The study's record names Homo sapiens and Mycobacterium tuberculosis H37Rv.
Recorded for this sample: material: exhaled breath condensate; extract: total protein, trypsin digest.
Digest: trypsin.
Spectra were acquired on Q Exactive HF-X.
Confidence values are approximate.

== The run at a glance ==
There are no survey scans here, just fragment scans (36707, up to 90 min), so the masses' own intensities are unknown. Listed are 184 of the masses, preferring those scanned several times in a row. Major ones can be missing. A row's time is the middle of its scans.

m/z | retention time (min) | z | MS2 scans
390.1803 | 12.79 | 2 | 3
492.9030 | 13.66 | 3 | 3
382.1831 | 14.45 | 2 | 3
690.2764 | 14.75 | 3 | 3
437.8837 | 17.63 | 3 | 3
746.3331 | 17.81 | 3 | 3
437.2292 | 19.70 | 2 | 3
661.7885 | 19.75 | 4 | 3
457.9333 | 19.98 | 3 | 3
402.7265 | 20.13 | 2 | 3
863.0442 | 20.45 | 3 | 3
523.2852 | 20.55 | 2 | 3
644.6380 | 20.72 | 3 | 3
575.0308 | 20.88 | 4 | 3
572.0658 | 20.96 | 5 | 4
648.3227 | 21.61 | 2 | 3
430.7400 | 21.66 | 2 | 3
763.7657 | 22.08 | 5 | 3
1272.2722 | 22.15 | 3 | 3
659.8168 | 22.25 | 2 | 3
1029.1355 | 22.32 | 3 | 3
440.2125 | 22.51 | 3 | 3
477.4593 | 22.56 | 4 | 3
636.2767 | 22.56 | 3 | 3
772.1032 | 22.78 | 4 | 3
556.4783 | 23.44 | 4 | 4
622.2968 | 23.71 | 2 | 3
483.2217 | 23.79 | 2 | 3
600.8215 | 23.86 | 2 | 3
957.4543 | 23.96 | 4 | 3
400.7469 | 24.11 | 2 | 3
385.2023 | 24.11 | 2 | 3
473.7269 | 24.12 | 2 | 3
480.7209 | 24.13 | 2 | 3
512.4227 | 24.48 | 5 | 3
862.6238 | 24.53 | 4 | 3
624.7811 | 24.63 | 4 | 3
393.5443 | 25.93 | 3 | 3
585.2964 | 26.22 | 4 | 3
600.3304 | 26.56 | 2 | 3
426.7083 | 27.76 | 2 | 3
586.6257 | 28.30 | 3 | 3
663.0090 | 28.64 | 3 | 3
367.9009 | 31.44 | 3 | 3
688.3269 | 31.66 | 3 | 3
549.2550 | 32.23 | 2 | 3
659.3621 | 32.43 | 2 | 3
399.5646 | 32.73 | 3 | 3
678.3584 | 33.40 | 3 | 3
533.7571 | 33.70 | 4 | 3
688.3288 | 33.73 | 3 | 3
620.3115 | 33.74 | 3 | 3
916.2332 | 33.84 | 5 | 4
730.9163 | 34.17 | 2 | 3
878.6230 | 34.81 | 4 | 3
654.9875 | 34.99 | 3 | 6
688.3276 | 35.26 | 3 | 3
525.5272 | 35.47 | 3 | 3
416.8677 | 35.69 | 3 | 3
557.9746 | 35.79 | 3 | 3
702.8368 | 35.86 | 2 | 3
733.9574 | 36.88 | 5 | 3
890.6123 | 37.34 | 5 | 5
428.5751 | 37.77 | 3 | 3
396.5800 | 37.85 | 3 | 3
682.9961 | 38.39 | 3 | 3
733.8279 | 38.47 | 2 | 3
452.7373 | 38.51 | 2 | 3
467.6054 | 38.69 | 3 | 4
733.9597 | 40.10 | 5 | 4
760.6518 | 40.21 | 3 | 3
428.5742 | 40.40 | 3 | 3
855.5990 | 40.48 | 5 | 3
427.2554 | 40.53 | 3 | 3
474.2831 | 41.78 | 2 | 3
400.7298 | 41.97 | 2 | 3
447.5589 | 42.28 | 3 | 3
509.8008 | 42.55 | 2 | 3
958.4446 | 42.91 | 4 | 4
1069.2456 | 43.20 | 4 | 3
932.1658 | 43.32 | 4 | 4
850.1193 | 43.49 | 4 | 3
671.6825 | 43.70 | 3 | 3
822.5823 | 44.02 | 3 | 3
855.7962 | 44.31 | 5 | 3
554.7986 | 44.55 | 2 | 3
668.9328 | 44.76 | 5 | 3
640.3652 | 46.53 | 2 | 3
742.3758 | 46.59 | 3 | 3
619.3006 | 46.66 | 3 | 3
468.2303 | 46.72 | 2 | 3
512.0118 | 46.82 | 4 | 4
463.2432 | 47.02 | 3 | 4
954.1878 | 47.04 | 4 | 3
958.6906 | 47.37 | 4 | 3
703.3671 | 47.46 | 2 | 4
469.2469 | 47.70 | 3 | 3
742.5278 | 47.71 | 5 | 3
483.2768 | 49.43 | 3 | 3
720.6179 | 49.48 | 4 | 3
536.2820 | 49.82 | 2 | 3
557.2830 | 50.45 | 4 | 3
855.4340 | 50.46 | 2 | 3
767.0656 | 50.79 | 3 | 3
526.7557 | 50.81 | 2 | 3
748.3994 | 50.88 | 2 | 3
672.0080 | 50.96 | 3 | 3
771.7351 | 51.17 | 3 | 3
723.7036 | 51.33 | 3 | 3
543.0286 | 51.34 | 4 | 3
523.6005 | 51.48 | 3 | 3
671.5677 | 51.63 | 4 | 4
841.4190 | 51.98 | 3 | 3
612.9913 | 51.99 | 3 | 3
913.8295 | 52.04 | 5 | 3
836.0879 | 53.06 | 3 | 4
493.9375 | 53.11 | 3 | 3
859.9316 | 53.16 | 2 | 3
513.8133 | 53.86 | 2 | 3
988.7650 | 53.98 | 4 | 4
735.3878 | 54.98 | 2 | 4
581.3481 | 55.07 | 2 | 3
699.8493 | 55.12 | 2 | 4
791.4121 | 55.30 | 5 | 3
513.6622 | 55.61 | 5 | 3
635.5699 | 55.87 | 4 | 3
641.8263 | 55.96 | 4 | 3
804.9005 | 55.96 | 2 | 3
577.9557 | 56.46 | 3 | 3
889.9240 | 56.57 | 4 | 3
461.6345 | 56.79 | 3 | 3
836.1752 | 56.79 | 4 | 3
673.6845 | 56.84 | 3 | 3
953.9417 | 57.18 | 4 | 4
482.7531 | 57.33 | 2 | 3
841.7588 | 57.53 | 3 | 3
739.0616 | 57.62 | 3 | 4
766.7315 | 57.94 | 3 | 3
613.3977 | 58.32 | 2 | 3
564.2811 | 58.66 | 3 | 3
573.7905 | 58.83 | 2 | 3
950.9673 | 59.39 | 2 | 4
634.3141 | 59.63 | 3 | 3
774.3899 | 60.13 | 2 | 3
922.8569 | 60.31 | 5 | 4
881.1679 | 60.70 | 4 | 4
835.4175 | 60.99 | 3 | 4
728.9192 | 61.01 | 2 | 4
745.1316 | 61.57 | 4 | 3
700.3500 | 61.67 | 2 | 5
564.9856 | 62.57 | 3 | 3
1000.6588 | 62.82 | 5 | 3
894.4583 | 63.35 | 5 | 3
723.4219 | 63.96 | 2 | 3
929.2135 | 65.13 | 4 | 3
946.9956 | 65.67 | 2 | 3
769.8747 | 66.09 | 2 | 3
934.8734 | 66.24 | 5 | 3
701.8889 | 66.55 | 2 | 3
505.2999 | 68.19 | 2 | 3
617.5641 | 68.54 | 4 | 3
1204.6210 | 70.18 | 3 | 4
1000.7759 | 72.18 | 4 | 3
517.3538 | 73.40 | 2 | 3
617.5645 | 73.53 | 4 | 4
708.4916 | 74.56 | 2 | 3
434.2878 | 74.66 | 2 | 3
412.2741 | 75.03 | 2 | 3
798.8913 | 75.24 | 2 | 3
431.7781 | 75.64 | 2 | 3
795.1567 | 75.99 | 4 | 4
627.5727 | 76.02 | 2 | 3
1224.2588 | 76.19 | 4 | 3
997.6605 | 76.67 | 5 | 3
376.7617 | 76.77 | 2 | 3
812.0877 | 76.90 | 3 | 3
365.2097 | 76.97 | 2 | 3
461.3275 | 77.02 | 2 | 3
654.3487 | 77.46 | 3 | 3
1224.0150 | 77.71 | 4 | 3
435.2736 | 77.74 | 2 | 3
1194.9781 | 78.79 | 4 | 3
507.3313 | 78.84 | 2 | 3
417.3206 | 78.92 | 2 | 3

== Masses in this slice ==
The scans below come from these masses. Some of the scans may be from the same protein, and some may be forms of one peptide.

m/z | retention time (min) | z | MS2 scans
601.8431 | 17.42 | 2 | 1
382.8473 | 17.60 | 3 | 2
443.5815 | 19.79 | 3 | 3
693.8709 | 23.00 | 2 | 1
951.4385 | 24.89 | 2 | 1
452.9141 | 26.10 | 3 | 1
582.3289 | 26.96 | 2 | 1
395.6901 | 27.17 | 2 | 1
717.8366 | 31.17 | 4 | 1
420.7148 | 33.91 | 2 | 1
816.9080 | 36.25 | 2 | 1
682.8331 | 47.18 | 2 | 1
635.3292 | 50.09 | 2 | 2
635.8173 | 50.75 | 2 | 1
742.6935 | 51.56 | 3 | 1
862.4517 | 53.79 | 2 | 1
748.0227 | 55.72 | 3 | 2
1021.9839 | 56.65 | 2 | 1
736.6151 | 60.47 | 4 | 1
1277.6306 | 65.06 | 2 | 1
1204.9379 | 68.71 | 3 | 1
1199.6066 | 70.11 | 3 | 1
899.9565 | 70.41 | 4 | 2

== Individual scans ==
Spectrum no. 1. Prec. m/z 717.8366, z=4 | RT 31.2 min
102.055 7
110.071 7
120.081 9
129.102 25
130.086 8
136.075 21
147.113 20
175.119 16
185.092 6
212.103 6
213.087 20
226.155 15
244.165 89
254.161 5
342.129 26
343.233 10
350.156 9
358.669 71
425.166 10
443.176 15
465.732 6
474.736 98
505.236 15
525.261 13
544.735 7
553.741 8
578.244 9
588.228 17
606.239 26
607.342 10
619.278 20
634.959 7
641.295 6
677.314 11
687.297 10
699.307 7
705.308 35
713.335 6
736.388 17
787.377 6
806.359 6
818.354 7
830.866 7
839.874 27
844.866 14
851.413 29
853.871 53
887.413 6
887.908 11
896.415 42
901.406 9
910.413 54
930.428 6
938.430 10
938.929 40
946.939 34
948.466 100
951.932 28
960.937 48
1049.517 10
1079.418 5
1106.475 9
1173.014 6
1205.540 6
Ranking:
  NSSLC[Carbamidomethyl]ALC[Carbamidomethyl]IGSEKGTGKEC[Carbamidomethyl]VPNSNER with an M+1 precursor | 0.60
Explained peaks: immonium E (102.055) | y1 (175.119) | y6-NH3++ (350.156) | y6++ (358.669) | y4 (505.236) | y5 (619.278) | y6-NH3 (699.307) | y16-H2O++ (887.413) | y16-NH3++ (887.908) | y16++ (896.415) | b18-NH3++ (938.430) | b18-NH3++ 13C (938.929) | b18++ (946.939)

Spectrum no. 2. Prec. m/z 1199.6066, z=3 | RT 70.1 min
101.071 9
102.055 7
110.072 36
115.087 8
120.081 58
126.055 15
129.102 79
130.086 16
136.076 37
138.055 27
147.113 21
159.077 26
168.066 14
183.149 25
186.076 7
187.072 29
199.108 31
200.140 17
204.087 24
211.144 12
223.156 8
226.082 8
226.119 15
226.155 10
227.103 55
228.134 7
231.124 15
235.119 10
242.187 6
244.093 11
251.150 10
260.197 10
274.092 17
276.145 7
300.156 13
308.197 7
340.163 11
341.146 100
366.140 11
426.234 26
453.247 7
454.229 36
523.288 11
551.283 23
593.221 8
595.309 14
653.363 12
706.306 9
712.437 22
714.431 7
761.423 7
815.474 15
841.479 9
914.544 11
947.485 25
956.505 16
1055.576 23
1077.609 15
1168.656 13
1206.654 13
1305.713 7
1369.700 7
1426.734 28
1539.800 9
Ranking:
  DSADGFLKIPSKMDFELYLGYEYVTALQNLR | 0.90
Explained peaks: immonium Q (101.071) | immonium E (102.055) | immonium F (120.081) | immonium Y (136.076) | internal-ADG (244.093) | b6 (593.221) | b7 (706.306) | y6 (714.431) | y7 (815.474) | y8 (914.544) | b9 (947.485) | y9 (1077.609) | y10 (1206.654) | y12 (1426.734)

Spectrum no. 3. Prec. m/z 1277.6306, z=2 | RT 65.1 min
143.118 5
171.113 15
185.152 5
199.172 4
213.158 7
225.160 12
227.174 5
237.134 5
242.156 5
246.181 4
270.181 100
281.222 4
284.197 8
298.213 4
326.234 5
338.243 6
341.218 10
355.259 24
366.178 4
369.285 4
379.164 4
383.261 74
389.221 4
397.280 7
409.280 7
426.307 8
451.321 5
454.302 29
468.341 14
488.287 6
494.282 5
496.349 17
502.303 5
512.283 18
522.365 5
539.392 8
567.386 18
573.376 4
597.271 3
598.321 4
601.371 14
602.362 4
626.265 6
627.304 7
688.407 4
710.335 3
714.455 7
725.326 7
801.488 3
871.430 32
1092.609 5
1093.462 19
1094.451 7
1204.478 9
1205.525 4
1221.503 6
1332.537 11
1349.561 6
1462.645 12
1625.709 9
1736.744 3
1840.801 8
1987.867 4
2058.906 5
Ranking:
  GLVLIAFSQYLQQC[Cysteinyl]PFDEHVK | 0.90
Explained peaks: a2 (143.118) | b2 (171.113) | internal-LV (213.158) | internal-LI (227.174) | internal-HV (237.134) | y2 (246.181) | b3 (270.181) | internal-LIA (298.213) | internal-EHV (366.178) | internal-SQY (379.164) | b4 (383.261) | internal-VLIA (397.280) | b5 (496.349) | y4 (512.283) | a6 (539.392) | b6 (567.386) | y5 (627.304) | b7 (714.455) | internal-PFDEHV (725.326) | b8 (801.488) | y7 (871.430) | b10 (1092.609) | y9-NH3 (1204.478) | y9 (1221.503) | y10-NH3 (1332.537) | y10 (1349.561) | y11 (1462.645) | y12 (1625.709) | y13-NH3 (1736.744) | y14 (1840.801) | y15 (1987.867) | y16 (2058.906)

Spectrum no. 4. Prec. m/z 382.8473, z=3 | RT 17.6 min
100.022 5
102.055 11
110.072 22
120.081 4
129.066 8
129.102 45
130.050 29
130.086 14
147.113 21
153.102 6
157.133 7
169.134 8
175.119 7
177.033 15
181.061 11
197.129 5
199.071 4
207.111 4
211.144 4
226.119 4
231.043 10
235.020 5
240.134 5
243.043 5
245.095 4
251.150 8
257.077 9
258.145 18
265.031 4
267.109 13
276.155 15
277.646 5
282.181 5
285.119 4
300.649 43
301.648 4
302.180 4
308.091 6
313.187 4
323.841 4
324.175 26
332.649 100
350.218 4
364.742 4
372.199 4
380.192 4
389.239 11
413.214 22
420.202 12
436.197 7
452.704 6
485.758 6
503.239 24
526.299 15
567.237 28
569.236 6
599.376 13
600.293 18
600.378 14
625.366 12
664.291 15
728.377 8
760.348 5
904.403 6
Ranking: unassigned

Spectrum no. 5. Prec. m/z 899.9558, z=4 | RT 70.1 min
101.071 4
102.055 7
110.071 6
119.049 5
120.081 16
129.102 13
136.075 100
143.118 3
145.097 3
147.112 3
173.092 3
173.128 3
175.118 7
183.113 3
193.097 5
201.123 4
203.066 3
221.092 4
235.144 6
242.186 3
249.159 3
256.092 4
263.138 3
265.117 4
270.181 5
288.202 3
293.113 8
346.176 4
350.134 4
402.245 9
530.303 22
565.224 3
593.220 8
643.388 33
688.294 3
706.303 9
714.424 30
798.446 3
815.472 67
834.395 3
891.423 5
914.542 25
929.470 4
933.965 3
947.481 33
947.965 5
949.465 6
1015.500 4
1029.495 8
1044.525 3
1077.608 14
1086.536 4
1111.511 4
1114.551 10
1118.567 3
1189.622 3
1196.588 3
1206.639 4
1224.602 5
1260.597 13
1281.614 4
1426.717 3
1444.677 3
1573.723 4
Same neutral mass as scan 2, in a different charge state and at about the same time. Shared peaks include scan 2's b7, b9, y6, y7, y8, y9, y10 and y12.
Ranking:
  DSADGFLKIPSKMDFELYLGYEYVTALQNLR | 0.99
Explained peaks: immonium Q (101.071) | immonium E (102.055) | immonium F (120.081) | immonium Y (136.075) | internal-TA-CO (145.097) | internal-TA (173.092) | internal-VT-CO (173.128) | y1 (175.118) | internal-VT-H2O (183.113) | internal-GY-CO (193.097) | internal-VT (201.123) | b2 (203.066) | internal-GY (221.092) | internal-YV-CO (235.144) | internal-LK (242.186) | b3-H2O (256.092) | internal-YV (263.138) | internal-YE-CO (265.117) | y2 (288.202) | internal-YE (293.113) | internal-GYE (350.134) | y3 (402.245) | y4 (530.303) | a6 (565.224) | b6 (593.220) | y5 (643.388) | b7-H2O (688.294) | b7 (706.303) | y6 (714.424) | y7-NH3 (798.446) | y7 (815.472) | b8 (834.395) | b16++ (891.423) | y8 (914.542) | b9-H2O (929.470) | b9 (947.481) | b17++ (947.965) | b18++ (1029.495) | b10 (1044.525) | y9 (1077.608) | b20++ (1114.551) | y10-NH3 (1189.622) | y10 (1206.639) | b22++ (1260.597) | y12 (1426.717)

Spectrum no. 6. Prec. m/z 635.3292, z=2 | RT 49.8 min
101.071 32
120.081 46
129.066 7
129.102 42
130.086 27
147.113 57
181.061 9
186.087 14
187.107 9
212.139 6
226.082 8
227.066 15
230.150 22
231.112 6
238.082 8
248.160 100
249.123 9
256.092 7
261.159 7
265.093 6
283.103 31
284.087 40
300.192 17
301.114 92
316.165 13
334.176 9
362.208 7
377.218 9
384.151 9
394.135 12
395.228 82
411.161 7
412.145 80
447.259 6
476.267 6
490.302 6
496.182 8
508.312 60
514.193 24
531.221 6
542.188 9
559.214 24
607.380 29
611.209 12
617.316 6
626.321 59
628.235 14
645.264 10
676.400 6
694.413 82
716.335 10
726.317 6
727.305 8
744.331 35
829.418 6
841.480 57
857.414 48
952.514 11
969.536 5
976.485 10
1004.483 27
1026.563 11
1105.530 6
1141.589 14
Ranking:
  QDGQFSVLFTK | 0.99
Explained peaks: a1 (101.071) | immonium F (120.081) | y1-H2O (129.102) | y1-NH3 (130.086) | y1 (147.113) | internal-GQ (186.087) | internal-SV (187.107) | b2-H2O (226.082) | b2-NH3 (227.066) | y2-H2O (230.150) | internal-FT-H2O (231.112) | y2 (248.160) | internal-FT (249.123) | internal-LF (261.159) | b3-H2O (283.103) | b3-NH3 (284.087) | internal-SVL (300.192) | b3 (301.114) | internal-FSV-H2O (316.165) | internal-FSV (334.176) | internal-LFT (362.208) | y3-H2O (377.218) | y3 (395.228) | b4-H2O (411.161) | b4-NH3 (412.145) | internal-FSVL (447.259) | y8-H2O++ (476.267) | y4-H2O (490.302) | y4 (508.312) | b5-NH3 (559.214) | y5 (607.380) | parent-H2O++ (626.321) | b6-H2O (645.264) | y6-H2O (676.400) | y6 (694.413) | b7-H2O (744.331) | y7 (841.480) | b8-H2O (857.414) | y8-NH3 (952.514) | y8 (969.536) | b9-H2O (1004.483) | y9 (1026.563) | b10-H2O (1105.530) | y10 (1141.589)

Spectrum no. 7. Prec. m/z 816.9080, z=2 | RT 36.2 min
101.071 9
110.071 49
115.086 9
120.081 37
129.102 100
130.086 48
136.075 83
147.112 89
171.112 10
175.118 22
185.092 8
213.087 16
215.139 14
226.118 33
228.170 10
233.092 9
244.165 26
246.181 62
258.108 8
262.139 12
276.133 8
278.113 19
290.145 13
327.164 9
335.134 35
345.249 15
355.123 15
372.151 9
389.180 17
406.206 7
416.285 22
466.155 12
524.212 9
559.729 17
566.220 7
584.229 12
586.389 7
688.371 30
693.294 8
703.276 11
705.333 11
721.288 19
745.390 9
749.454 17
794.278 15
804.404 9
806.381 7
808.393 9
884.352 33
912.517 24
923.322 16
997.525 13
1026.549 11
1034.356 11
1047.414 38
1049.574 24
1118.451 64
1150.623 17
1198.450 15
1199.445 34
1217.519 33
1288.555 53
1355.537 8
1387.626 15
Ranking:
  [Formyl]-DNPQTHYYAVAVVK | 0.85
Explained peaks: immonium Q (101.071) | immonium H (110.071) | y1-H2O (129.102) | y1-NH3 (130.086) | immonium Y (136.075) | y1 (147.112) | internal-AV (171.112) | internal-PQ (226.118) | y2-H2O (228.170) | y2 (246.181) | internal-PQT (327.164) | y3 (345.249) | b3 (355.123) | y4 (416.285) | b4-NH3 (466.155) | b8++ (524.212) | b9++ (559.729) | b5-H2O (566.220) | b5 (584.229) | y6 (586.389) | y12++ (688.371) | a6 (693.294) | b6-H2O (703.276) | b6 (721.288) | y13++ (745.390) | y7 (749.454) | parent-NH3++ (808.393) | b7 (884.352) | y8 (912.517) | b8 (1047.414) | y9 (1049.574) | b9 (1118.451) | y10 (1150.623) | b10 (1217.519) | b11 (1288.555) | b12 (1387.626)

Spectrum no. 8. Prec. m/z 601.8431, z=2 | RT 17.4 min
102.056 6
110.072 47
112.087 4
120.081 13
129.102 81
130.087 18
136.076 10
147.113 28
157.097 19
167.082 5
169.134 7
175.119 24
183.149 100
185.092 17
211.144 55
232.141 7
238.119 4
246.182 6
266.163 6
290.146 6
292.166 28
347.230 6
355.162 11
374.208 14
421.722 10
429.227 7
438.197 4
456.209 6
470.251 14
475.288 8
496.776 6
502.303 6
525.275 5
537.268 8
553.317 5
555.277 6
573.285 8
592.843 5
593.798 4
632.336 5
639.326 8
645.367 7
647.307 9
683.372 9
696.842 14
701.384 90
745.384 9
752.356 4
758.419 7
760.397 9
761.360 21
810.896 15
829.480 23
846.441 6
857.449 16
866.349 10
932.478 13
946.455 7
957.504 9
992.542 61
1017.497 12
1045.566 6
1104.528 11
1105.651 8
Ranking:
  PIYKPEQTVK | 0.99
Explained peaks: immonium E (102.056) | y1-H2O (129.102) | y1-NH3 (130.087) | immonium Y (136.076) | y1 (147.113) | a2 (183.149) | b2 (211.144) | y2 (246.182) | internal-YK (292.166) | y3 (347.230) | internal-PEQ (355.162) | b3 (374.208) | internal-PEQT (456.209) | b8-H2O++ (470.251) | y4 (475.288) | y8++ (496.776) | b4 (502.303) | y9++ (553.317) | internal-PEQTV (555.277) | parent-H2O++ (592.843) | y6-H2O (683.372) | y6 (701.384) | y7 (829.480) | b8 (957.504) | y8 (992.542)

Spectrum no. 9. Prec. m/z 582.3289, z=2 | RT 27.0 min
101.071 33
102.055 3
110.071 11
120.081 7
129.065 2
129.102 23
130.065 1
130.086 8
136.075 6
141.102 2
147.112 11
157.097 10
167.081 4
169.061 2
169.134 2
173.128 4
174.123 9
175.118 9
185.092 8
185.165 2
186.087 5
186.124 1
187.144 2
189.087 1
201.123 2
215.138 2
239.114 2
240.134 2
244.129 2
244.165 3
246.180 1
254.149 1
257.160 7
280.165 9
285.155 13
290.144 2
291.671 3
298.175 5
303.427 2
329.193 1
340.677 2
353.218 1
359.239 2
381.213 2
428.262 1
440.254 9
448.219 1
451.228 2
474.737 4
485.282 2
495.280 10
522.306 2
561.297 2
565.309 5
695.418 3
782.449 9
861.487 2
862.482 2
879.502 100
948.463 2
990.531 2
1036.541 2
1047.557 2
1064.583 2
Ranking:
  VGQPSIPGGPVR | 0.99
Explained peaks: immonium Q (101.071) | a2 (129.102) | b2 (157.097) | internal-PS-H2O (167.081) | internal-SI-CO (173.128) | y1 (175.118) | internal-PS (185.092) | internal-GQ (186.087) | internal-SI (201.123) | internal-GPV (254.149) | a3 (257.160) | internal-PSI-H2O (280.165) | b3 (285.155) | y6++ (291.671) | internal-PSI (298.175) | y4 (428.262) | y9++ (440.254) | b5-H2O (451.228) | y5 (485.282) | y10-H2O++ (495.280) | y7 (695.418) | y8 (782.449) | y9-H2O (861.487) | y9-NH3 (862.482) | y9 (879.502) | y10-NH3 (990.531) | y11-NH3 (1047.557) | y11 (1064.583)

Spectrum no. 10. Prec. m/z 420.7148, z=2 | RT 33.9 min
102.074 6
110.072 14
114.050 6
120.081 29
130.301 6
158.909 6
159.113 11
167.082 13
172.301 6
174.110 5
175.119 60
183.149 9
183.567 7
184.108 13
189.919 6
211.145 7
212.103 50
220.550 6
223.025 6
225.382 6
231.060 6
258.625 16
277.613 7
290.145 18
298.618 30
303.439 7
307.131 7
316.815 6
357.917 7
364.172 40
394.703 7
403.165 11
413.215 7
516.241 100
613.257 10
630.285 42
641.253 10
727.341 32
Ranking:
  LPNPEDR | 0.98
Explained peaks: y1 (175.119) | a2 (183.149) | internal-PN-CO (184.108) | b2 (211.145) | internal-PN (212.103) | y4++ (258.625) | y2 (290.145) | y5-NH3++ (307.131) | y6++ (364.172) | y4 (516.241) | y5-NH3 (613.257) | y5 (630.285) | y6 (727.341)

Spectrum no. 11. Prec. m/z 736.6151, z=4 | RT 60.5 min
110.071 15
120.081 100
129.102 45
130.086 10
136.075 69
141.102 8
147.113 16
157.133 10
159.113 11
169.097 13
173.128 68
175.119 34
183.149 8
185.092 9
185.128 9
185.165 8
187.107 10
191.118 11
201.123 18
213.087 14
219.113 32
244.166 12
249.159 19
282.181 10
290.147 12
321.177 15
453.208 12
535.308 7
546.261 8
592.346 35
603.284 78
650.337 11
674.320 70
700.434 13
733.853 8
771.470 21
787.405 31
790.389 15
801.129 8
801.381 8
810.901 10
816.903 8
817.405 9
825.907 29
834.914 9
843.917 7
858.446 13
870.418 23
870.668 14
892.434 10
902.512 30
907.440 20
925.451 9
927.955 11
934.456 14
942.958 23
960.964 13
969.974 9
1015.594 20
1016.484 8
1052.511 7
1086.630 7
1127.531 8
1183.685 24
Ranking: unknown

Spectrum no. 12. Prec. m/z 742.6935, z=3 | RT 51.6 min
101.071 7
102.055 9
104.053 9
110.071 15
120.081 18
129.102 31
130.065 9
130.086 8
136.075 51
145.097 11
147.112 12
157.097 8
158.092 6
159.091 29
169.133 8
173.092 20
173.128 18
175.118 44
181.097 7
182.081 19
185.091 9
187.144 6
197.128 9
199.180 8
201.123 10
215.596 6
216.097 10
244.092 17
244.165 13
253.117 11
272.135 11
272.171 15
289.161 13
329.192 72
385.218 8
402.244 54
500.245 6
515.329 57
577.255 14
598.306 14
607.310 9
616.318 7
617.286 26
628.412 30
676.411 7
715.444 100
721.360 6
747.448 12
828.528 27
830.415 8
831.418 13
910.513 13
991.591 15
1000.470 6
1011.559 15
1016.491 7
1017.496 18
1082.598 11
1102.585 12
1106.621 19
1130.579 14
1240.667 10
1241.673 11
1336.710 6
Ranking:
  ESERMPC[Carbamidomethyl]TEDYLSLILNR | 0.99
Explained peaks: a1 (102.055) | immonium M (104.053) | immonium Y (136.075) | y1-NH3 (158.092) | internal-LS-CO (173.128) | y1 (175.118) | internal-LS (201.123) | y2-NH3 (272.135) | y2 (289.161) | y3-NH3 (385.218) | y3 (402.244) | y4 (515.329) | y5 (628.412) | y6 (715.444) | y7 (828.528) | y8 (991.591) | y9 (1106.621) | y11 (1336.710)

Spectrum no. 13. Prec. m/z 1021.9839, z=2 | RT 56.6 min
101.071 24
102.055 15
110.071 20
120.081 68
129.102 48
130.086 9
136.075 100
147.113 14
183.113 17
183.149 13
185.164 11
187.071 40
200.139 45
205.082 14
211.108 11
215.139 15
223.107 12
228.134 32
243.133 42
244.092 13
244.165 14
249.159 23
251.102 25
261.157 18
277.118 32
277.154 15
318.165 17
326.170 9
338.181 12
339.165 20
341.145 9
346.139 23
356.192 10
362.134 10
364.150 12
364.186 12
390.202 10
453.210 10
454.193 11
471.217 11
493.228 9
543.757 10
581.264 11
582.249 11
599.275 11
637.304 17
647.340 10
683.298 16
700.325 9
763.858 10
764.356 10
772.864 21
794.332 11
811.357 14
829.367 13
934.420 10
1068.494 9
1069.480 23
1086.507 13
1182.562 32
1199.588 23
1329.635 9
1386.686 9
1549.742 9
Ranking:
  QVQDQTEKELFESYIEG | 0.90
  QVQDQTEEKLFESYIEG | 0.05
Explained peaks for the first candidate: a1 (101.071) | immonium E (102.055) | immonium F (120.081) | immonium Y (136.075) | y2-H2O (187.071) | a2 (200.139) | y2 (205.082) | b2-NH3 (211.108) | internal-EL-CO (215.139) | internal-SY-CO (223.107) | b2 (228.134) | internal-EL (243.133) | internal-QD (244.092) | internal-YI-CO (249.159) | internal-SY (251.102) | internal-LF (261.157) | internal-FE (277.118) | internal-YI (277.154) | y3 (318.165) | b3-H2O (338.181) | b3-NH3 (339.165) | internal-FES-H2O (346.139) | b3 (356.192) | internal-FES (364.150) | internal-SYI (364.186) | internal-ELF (390.202) | b4-H2O (453.210) | b4-NH3 (454.193) | b4 (471.217) | internal-ESYI (493.228) | b9++ (543.757) | b5-H2O (581.264) | b5-NH3 (582.249) | b5 (599.275) | b6-NH3 (683.298) | b6 (700.325) | b13-H2O++ (772.864) | b7-H2O (811.357) | b7 (829.367) | b9-H2O (1068.494) | b9-NH3 (1069.480) | b9 (1086.507) | b10-NH3 (1182.562) | b10 (1199.588) | b11-NH3 (1329.635)

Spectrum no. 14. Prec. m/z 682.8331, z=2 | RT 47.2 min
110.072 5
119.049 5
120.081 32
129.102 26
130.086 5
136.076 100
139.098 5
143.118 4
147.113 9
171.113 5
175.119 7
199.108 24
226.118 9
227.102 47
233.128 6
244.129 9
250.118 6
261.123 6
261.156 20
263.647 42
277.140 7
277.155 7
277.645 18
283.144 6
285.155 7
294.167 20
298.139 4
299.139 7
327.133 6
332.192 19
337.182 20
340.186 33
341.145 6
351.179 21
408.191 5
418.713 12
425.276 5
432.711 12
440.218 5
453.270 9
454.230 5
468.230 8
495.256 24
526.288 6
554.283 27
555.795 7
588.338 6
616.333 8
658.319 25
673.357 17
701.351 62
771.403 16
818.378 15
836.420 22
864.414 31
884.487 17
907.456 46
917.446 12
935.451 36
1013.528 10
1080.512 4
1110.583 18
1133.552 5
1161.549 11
Ranking:
  VANYVDWINDR | 0.90
Source protein: Hepatocyte growth factor activator serine protease (HGFAC, Q04756)
Explained peaks: immonium Y (136.076) | a2 (143.118) | b2 (171.113) | y1 (175.119) | b3 (285.155) | y6 (818.378) | y7 (917.446) | y8 (1080.512)
Further peaks fit a co-eluting peptide: RHPYFYAPELLYYANK [z=3] - y1 (147.113) | y2 (261.156) | b2 (294.167) | y3 (332.192) | y4 (495.256) | b4 (554.283) | y5 (658.319) | b5 (701.351) | y6 (771.403) | b6 (864.414) | y7 (884.487) | b7 (935.451) | y8 (1013.528) | y9 (1110.583) | b9 (1161.549)

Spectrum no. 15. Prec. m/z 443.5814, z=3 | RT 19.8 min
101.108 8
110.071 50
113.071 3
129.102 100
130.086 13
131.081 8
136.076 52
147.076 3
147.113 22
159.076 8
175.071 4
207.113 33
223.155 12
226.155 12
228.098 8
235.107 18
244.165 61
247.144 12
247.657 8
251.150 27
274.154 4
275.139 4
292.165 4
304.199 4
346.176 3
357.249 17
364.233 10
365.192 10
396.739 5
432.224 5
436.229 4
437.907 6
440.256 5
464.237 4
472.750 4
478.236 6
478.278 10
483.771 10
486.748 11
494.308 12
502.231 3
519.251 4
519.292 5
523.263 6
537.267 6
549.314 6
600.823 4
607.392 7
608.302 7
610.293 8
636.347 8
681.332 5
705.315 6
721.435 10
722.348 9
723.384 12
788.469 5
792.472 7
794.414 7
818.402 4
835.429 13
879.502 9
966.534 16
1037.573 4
Ranking:
  KYASSANLHLPK | 0.99
Explained peaks: a1 (101.108) | immonium H (110.071) | y1-H2O (129.102) | y1-NH3 (130.086) | internal-AS-CO (131.081) | immonium Y (136.076) | internal-SS-CO (147.076) | y1 (147.113) | internal-AS (159.076) | internal-SS (175.071) | internal-YA-CO (207.113) | internal-LH-CO (223.155) | y2-H2O (226.155) | internal-YA (235.107) | y2 (244.165) | y4++ (247.657) | internal-LH (251.150) | b2-H2O (274.154) | b2-NH3 (275.139) | b2 (292.165) | y5++ (304.199) | b3-NH3 (346.176) | y3 (357.249) | internal-LHL (364.233) | internal-NLH (365.192) | y7++ (396.739) | b4-H2O (432.224) | internal-ANLH (436.229) | parent-NH3+++ (437.907) | y8++ (440.256) | b9-NH3++ (478.236) | internal-NLHL (478.278) | y9++ (483.771) | b9++ (486.748) | y4 (494.308) | b5-H2O (519.251) | y10++ (519.292) | b5 (537.267) | y11++ (600.823) | y5 (607.392) | b6 (608.302) | b7-NH3 (705.315) | y6 (721.435) | b7 (722.348) | y7 (792.472) | b8-NH3 (818.402) | b8 (835.429) | y8 (879.502) | y9 (966.534) | y10 (1037.573)

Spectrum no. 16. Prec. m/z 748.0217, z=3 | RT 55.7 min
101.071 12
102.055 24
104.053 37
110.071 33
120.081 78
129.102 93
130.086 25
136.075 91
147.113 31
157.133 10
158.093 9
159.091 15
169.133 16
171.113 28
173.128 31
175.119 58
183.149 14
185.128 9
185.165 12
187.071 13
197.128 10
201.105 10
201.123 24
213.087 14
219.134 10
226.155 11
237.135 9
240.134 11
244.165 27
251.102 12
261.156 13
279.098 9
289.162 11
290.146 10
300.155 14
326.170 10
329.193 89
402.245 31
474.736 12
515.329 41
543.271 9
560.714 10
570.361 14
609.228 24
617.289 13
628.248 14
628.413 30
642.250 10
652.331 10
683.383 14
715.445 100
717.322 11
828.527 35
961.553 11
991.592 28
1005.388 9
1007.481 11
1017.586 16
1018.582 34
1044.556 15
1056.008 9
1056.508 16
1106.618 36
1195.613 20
Against scan 12, the neutral mass is about 15.98 Da heavier. Shared peaks include that scan's y2, y3, y4, y5, y6, y7, y8 and y9.
Ranking:
  ESERM[Oxidation]PC[Carbamidomethyl]TEDYLSLILNR | 0.90
  ESERMP[Oxidation]C[Carbamidomethyl]TEDYLSLILNR | 0.10
Explained peaks for the first candidate: a1 (102.055) | immonium M (104.053) | immonium Y (136.075) | y1-NH3 (158.093) | y1 (175.119) | y2 (289.162) | y3 (402.245) | y4 (515.329) | y5 (628.413) | y6 (715.445) | y7 (828.527) | y8 (991.592) | y9 (1106.618)

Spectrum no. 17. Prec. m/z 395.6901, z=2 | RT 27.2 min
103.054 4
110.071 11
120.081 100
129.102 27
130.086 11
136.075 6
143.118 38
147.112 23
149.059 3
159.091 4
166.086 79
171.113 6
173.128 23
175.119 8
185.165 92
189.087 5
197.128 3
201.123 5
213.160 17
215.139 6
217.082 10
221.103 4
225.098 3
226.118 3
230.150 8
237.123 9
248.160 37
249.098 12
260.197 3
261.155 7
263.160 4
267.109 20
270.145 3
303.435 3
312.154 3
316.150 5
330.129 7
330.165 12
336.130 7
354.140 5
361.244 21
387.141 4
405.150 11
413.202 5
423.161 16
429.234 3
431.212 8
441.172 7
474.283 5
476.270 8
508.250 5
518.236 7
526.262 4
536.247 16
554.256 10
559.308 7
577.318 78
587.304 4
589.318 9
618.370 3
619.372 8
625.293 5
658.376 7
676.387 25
Ranking:
  EHSSLAF | 0.95
Explained peaks: immonium H (110.071) | immonium F (120.081) | y1 (166.086) | y2 (237.123) | b2-H2O (249.098) | b2 (267.109) | b3-H2O (336.130) | b3 (354.140) | b4-H2O (423.161) | b4 (441.172) | a5 (526.262) | b5-H2O (536.247) | b5 (554.256) | b6 (625.293)

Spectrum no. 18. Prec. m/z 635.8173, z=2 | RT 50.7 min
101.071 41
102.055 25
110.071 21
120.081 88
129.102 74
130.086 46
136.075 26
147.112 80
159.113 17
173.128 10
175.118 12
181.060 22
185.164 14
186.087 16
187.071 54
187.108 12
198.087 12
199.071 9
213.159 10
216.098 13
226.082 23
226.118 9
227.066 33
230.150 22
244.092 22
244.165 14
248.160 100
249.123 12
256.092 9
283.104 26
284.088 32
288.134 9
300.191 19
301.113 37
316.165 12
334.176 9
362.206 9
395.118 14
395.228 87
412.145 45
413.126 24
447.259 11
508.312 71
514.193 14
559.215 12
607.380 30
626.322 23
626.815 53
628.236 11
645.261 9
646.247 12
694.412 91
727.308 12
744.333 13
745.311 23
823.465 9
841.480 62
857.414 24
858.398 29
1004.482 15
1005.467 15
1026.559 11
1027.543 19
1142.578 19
Ranking:
  QDGQFSVLFTK with an M+1 precursor | 0.65
  QDGQ[Deamidated]FSVLFTK | 0.25
Explained peaks for the first candidate: a1 (101.071) | immonium F (120.081) | y1-H2O (129.102) | y1-NH3 (130.086) | y1 (147.112) | internal-SV-CO (159.113) | internal-VL-CO (185.164) | internal-GQ (186.087) | internal-SV (187.108) | internal-VL (213.159) | a2 (216.098) | b2-H2O (226.082) | b2-NH3 (227.066) | y2-H2O (230.150) | b2 (244.092) | y2 (248.160) | internal-FT (249.123) | b3-H2O (283.104) | b3-NH3 (284.088) | internal-SVL (300.191) | b3 (301.113) | internal-FSV-H2O (316.165) | internal-FSV (334.176) | internal-LFT (362.206) | y3 (395.228) | b4-NH3 (412.145) | internal-FSVL (447.259) | y4 (508.312) | b5-NH3 (559.215) | y5 (607.380) | parent-H2O++ (626.322) | parent-NH3++ (626.815) | b6-H2O (645.261) | b6-NH3 (646.247) | y6 (694.412) | b7-H2O (744.333) | b7-NH3 (745.311) | y7-H2O (823.465) | y7 (841.480) | b8-H2O (857.414) | b8-NH3 (858.398) | b9-H2O (1004.482) | b9-NH3 (1005.467) | y9 (1026.559)

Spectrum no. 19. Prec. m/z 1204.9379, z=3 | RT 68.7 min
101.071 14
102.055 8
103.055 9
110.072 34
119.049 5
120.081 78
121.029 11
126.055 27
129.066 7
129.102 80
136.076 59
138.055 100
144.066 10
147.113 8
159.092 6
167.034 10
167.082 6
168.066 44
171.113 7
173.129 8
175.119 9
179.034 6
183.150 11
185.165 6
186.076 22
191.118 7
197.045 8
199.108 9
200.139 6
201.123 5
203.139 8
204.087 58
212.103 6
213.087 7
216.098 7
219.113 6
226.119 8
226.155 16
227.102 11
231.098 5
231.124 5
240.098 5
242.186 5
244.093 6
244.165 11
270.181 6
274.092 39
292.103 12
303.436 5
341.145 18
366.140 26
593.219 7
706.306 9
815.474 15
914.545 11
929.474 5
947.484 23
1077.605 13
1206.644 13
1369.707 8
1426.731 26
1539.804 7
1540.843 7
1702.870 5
Compared with scan 2, the neutral mass is about 15.99 Da heavier. The peaks in common include that scan's b6, b7, b9, y7, y8, y9, y10 and y12.
Ranking:
  DSADGFLKIPSKM[Oxidation]DFELYLGYEYVTALQNLR | 0.90
Explained peaks: immonium Q (101.071) | immonium E (102.055) | immonium F (120.081) | immonium Y (136.076) | y1 (175.119) | internal-ADG (244.093) | b6 (593.219) | b7 (706.306) | y7 (815.474) | y8 (914.545) | b9-H2O (929.474) | b9 (947.484) | y9 (1077.605) | y10 (1206.644) | y11 (1369.707) | y12 (1426.731) | y13 (1539.804) | y14 (1702.870)

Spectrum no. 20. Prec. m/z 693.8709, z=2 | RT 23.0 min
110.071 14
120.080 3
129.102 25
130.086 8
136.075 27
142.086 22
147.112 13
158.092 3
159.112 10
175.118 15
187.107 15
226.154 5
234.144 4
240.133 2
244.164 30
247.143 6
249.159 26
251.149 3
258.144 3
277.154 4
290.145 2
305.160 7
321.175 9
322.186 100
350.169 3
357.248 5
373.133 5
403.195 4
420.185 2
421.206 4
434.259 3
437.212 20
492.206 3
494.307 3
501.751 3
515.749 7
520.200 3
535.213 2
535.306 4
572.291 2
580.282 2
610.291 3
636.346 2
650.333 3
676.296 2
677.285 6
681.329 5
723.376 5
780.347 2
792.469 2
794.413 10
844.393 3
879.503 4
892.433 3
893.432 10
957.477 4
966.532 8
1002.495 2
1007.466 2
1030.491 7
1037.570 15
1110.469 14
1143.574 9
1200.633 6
Against scan 15, the neutral mass is about 58.00 Da heavier. Shared peaks include that scan's y1, y2, y3, y4, y7, y8, y9 and y10. Moved by the same mass, divided by the ion's charge: scan 15's b2 to 350.169, b7 to 780.347, b8 to 893.432, b9++ to 515.749.
Ranking:
  K[Carboxymethyl]YASSANLHLPK | 0.75
Explained peaks: immonium H (110.071) | y1-H2O (129.102) | y1-NH3 (130.086) | immonium Y (136.075) | y1 (147.112) | a1 (159.112) | y2-H2O (226.154) | y2 (244.164) | b2 (350.169) | y3 (357.248) | b3-H2O (403.195) | b3 (421.206) | y4 (494.307) | b9++ (515.749) | b10++ (572.291) | b7 (780.347) | y7 (792.469) | y8 (879.503) | b8 (893.432) | y9 (966.532) | a9 (1002.495) | b9 (1030.491) | y10 (1037.570) | b10 (1143.574) | y11 (1200.633)

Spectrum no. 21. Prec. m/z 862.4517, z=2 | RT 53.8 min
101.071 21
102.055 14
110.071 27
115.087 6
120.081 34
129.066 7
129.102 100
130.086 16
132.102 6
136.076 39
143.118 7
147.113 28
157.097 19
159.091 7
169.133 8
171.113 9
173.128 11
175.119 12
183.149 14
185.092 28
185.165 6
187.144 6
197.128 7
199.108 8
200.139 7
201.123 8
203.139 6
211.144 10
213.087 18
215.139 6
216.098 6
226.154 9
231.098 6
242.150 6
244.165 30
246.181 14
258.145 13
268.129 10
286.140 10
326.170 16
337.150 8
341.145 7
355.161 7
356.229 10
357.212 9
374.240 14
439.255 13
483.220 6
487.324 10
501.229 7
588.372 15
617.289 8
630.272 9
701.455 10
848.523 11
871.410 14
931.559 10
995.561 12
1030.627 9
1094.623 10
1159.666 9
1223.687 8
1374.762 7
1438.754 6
Ranking:
  SPTSQEVM[Oxidation]FLTIQVK | 0.99
Explained peaks: immonium Q (101.071) | immonium E (102.055) | immonium F (120.081) | y1-H2O (129.102) | y1-NH3 (130.086) | y1 (147.113) | a2 (157.097) | b2 (185.092) | y2 (246.181) | a3 (258.145) | b3-H2O (268.129) | b3 (286.140) | b4-H2O (355.161) | y3-H2O (356.229) | y3-NH3 (357.212) | y3 (374.240) | b5-H2O (483.220) | y4 (487.324) | b5 (501.229) | y5 (588.372) | b6 (630.272) | y6 (701.455) | y7 (848.523) | y8-CH4SO (931.559) | y8 (995.561) | y9-CH4SO (1030.627) | y9 (1094.623) | y10-CH4SO (1159.666) | y12-CH4SO (1374.762) | y12 (1438.754)

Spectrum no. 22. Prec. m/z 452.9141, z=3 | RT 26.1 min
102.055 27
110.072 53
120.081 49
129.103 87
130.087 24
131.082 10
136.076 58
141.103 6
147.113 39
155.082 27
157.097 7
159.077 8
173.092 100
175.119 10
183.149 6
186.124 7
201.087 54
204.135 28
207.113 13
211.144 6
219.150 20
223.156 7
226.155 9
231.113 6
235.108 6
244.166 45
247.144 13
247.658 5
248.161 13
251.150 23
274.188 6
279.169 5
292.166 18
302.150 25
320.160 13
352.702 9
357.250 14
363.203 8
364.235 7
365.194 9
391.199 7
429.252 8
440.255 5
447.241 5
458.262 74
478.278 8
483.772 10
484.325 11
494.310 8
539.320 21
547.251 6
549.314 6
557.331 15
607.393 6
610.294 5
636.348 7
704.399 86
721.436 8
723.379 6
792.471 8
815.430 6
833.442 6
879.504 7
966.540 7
Compared with scan 15, the neutral mass is about 28.00 Da heavier. Recurring here: that scan's y4++, y5, y6, y7, y8, y8++, y9 and y9++. Moved by the same mass: scan 15's b2 to 320.160.
Ranking:
  [Formyl]-KYASSANLHLPK | 0.80
  K[Formyl]YASSANLHLPK | 0.10
Explained peaks for the first candidate: immonium H (110.072) | a1 (129.103) | y1-NH3 (130.087) | internal-AS-CO (131.082) | immonium Y (136.076) | y1 (147.113) | b1 (157.097) | internal-AS (159.077) | internal-LP-CO (183.149) | internal-YA-CO (207.113) | internal-LP (211.144) | internal-LH-CO (223.156) | y2-H2O (226.155) | internal-YA (235.108) | y2 (244.166) | y4++ (247.658) | internal-LH (251.150) | a2 (292.166) | b2-H2O (302.150) | b2 (320.160) | y3 (357.250) | a3 (363.203) | internal-LHL (364.235) | internal-NLH (365.194) | b3 (391.199) | y8++ (440.255) | parent-NH3+++ (447.241) | internal-NLHL (478.278) | y9++ (483.772) | y4 (494.310) | b5-H2O (547.251) | y5 (607.393) | y6 (721.436) | y7 (792.471) | y8 (879.504) | y9 (966.540)

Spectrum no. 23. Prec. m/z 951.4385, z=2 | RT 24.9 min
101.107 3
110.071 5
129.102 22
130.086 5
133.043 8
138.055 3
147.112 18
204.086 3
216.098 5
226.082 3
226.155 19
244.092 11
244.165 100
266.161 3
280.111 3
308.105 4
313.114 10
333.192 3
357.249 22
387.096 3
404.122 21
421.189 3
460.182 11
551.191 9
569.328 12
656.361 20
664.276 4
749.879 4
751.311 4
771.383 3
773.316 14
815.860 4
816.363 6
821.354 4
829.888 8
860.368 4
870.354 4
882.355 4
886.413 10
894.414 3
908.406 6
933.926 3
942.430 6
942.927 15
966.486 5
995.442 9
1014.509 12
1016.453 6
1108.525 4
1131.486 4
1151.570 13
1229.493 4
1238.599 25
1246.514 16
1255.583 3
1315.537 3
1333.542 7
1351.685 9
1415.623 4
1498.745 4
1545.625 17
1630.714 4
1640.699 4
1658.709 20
Ranking:
  NEC[Carbamidomethyl]FLSHKDDSPDLPK | 0.99
Explained peaks: immonium K (101.107) | immonium H (110.071) | y1-H2O (129.102) | y1-NH3 (130.086) | immonium C(cam) (133.043) | y1 (147.112) | a2 (216.098) | b2-H2O (226.082) | y2-H2O (226.155) | b2 (244.092) | y2 (244.165) | internal-HK (266.161) | internal-C[Carbamidomethyl]F-CO (280.111) | internal-C[Carbamidomethyl]F (308.105) | y3 (357.249) | b3-NH3 (387.096) | b3 (404.122) | internal-C[Carbamidomethyl]FL (421.189) | b4 (551.191) | y5 (569.328) | y6 (656.361) | b5 (664.276) | y13++ (749.879) | b6 (751.311) | y7 (771.383) | b13++ (773.316) | y14++ (829.888) | b7-H2O (870.354) | y8 (886.413) | y15++ (894.414) | parent-H2O++ (942.430) | parent-NH3++ (942.927) | y9 (1014.509) | b8 (1016.453) | b9 (1131.486) | y10 (1151.570) | b10-NH3 (1229.493) | y11 (1238.599) | b10 (1246.514) | b11-H2O (1315.537) | b11 (1333.542) | y12 (1351.685) | y13 (1498.745) | b13 (1545.625) | a14 (1630.714) | b14-H2O (1640.699) | b14 (1658.709)

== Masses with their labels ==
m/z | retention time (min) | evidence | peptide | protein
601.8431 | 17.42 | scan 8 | PIYKPEQTVK | -
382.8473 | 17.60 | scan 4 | unknown | -
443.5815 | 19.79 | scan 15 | KYASSANLHLPK | -
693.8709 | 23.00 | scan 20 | K[Carboxymethyl]YASSANLHLPK (uncertain) | -
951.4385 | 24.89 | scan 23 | NEC[Carbamidomethyl]FLSHKDDSPDLPK | -
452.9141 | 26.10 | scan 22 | [Formyl]-KYASSANLHLPK (site uncertain) | -
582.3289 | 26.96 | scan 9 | VGQPSIPGGPVR | -
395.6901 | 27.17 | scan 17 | EHSSLAF | -
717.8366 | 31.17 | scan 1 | NSSLC[Carbamidomethyl]ALC[Carbamidomethyl]IGSEKGTGKEC[Carbamidomethyl]VPNSNER with an M+1 precursor (uncertain) | -
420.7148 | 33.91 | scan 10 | LPNPEDR | -
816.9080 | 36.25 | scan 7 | [Formyl]-DNPQTHYYAVAVVK | -
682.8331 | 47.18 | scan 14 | VANYVDWINDR | HGFAC
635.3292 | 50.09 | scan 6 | QDGQFSVLFTK | -
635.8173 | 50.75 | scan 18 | QDGQFSVLFTK with an M+1 precursor (uncertain) | -
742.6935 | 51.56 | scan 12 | ESERMPC[Carbamidomethyl]TEDYLSLILNR | -
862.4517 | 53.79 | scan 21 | SPTSQEVM[Oxidation]FLTIQVK | -
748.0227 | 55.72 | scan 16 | ESERM[Oxidation]PC[Carbamidomethyl]TEDYLSLILNR (site uncertain) | -
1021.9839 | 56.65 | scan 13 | QVQDQTEKELFESYIEG | -
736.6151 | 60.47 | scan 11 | unknown | -
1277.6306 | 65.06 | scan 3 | GLVLIAFSQYLQQC[Cysteinyl]PFDEHVK | -
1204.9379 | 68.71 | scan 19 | DSADGFLKIPSKM[Oxidation]DFELYLGYEYVTALQNLR | -
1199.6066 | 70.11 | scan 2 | DSADGFLKIPSKMDFELYLGYEYVTALQNLR | -
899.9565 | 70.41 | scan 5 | DSADGFLKIPSKMDFELYLGYEYVTALQNLR | -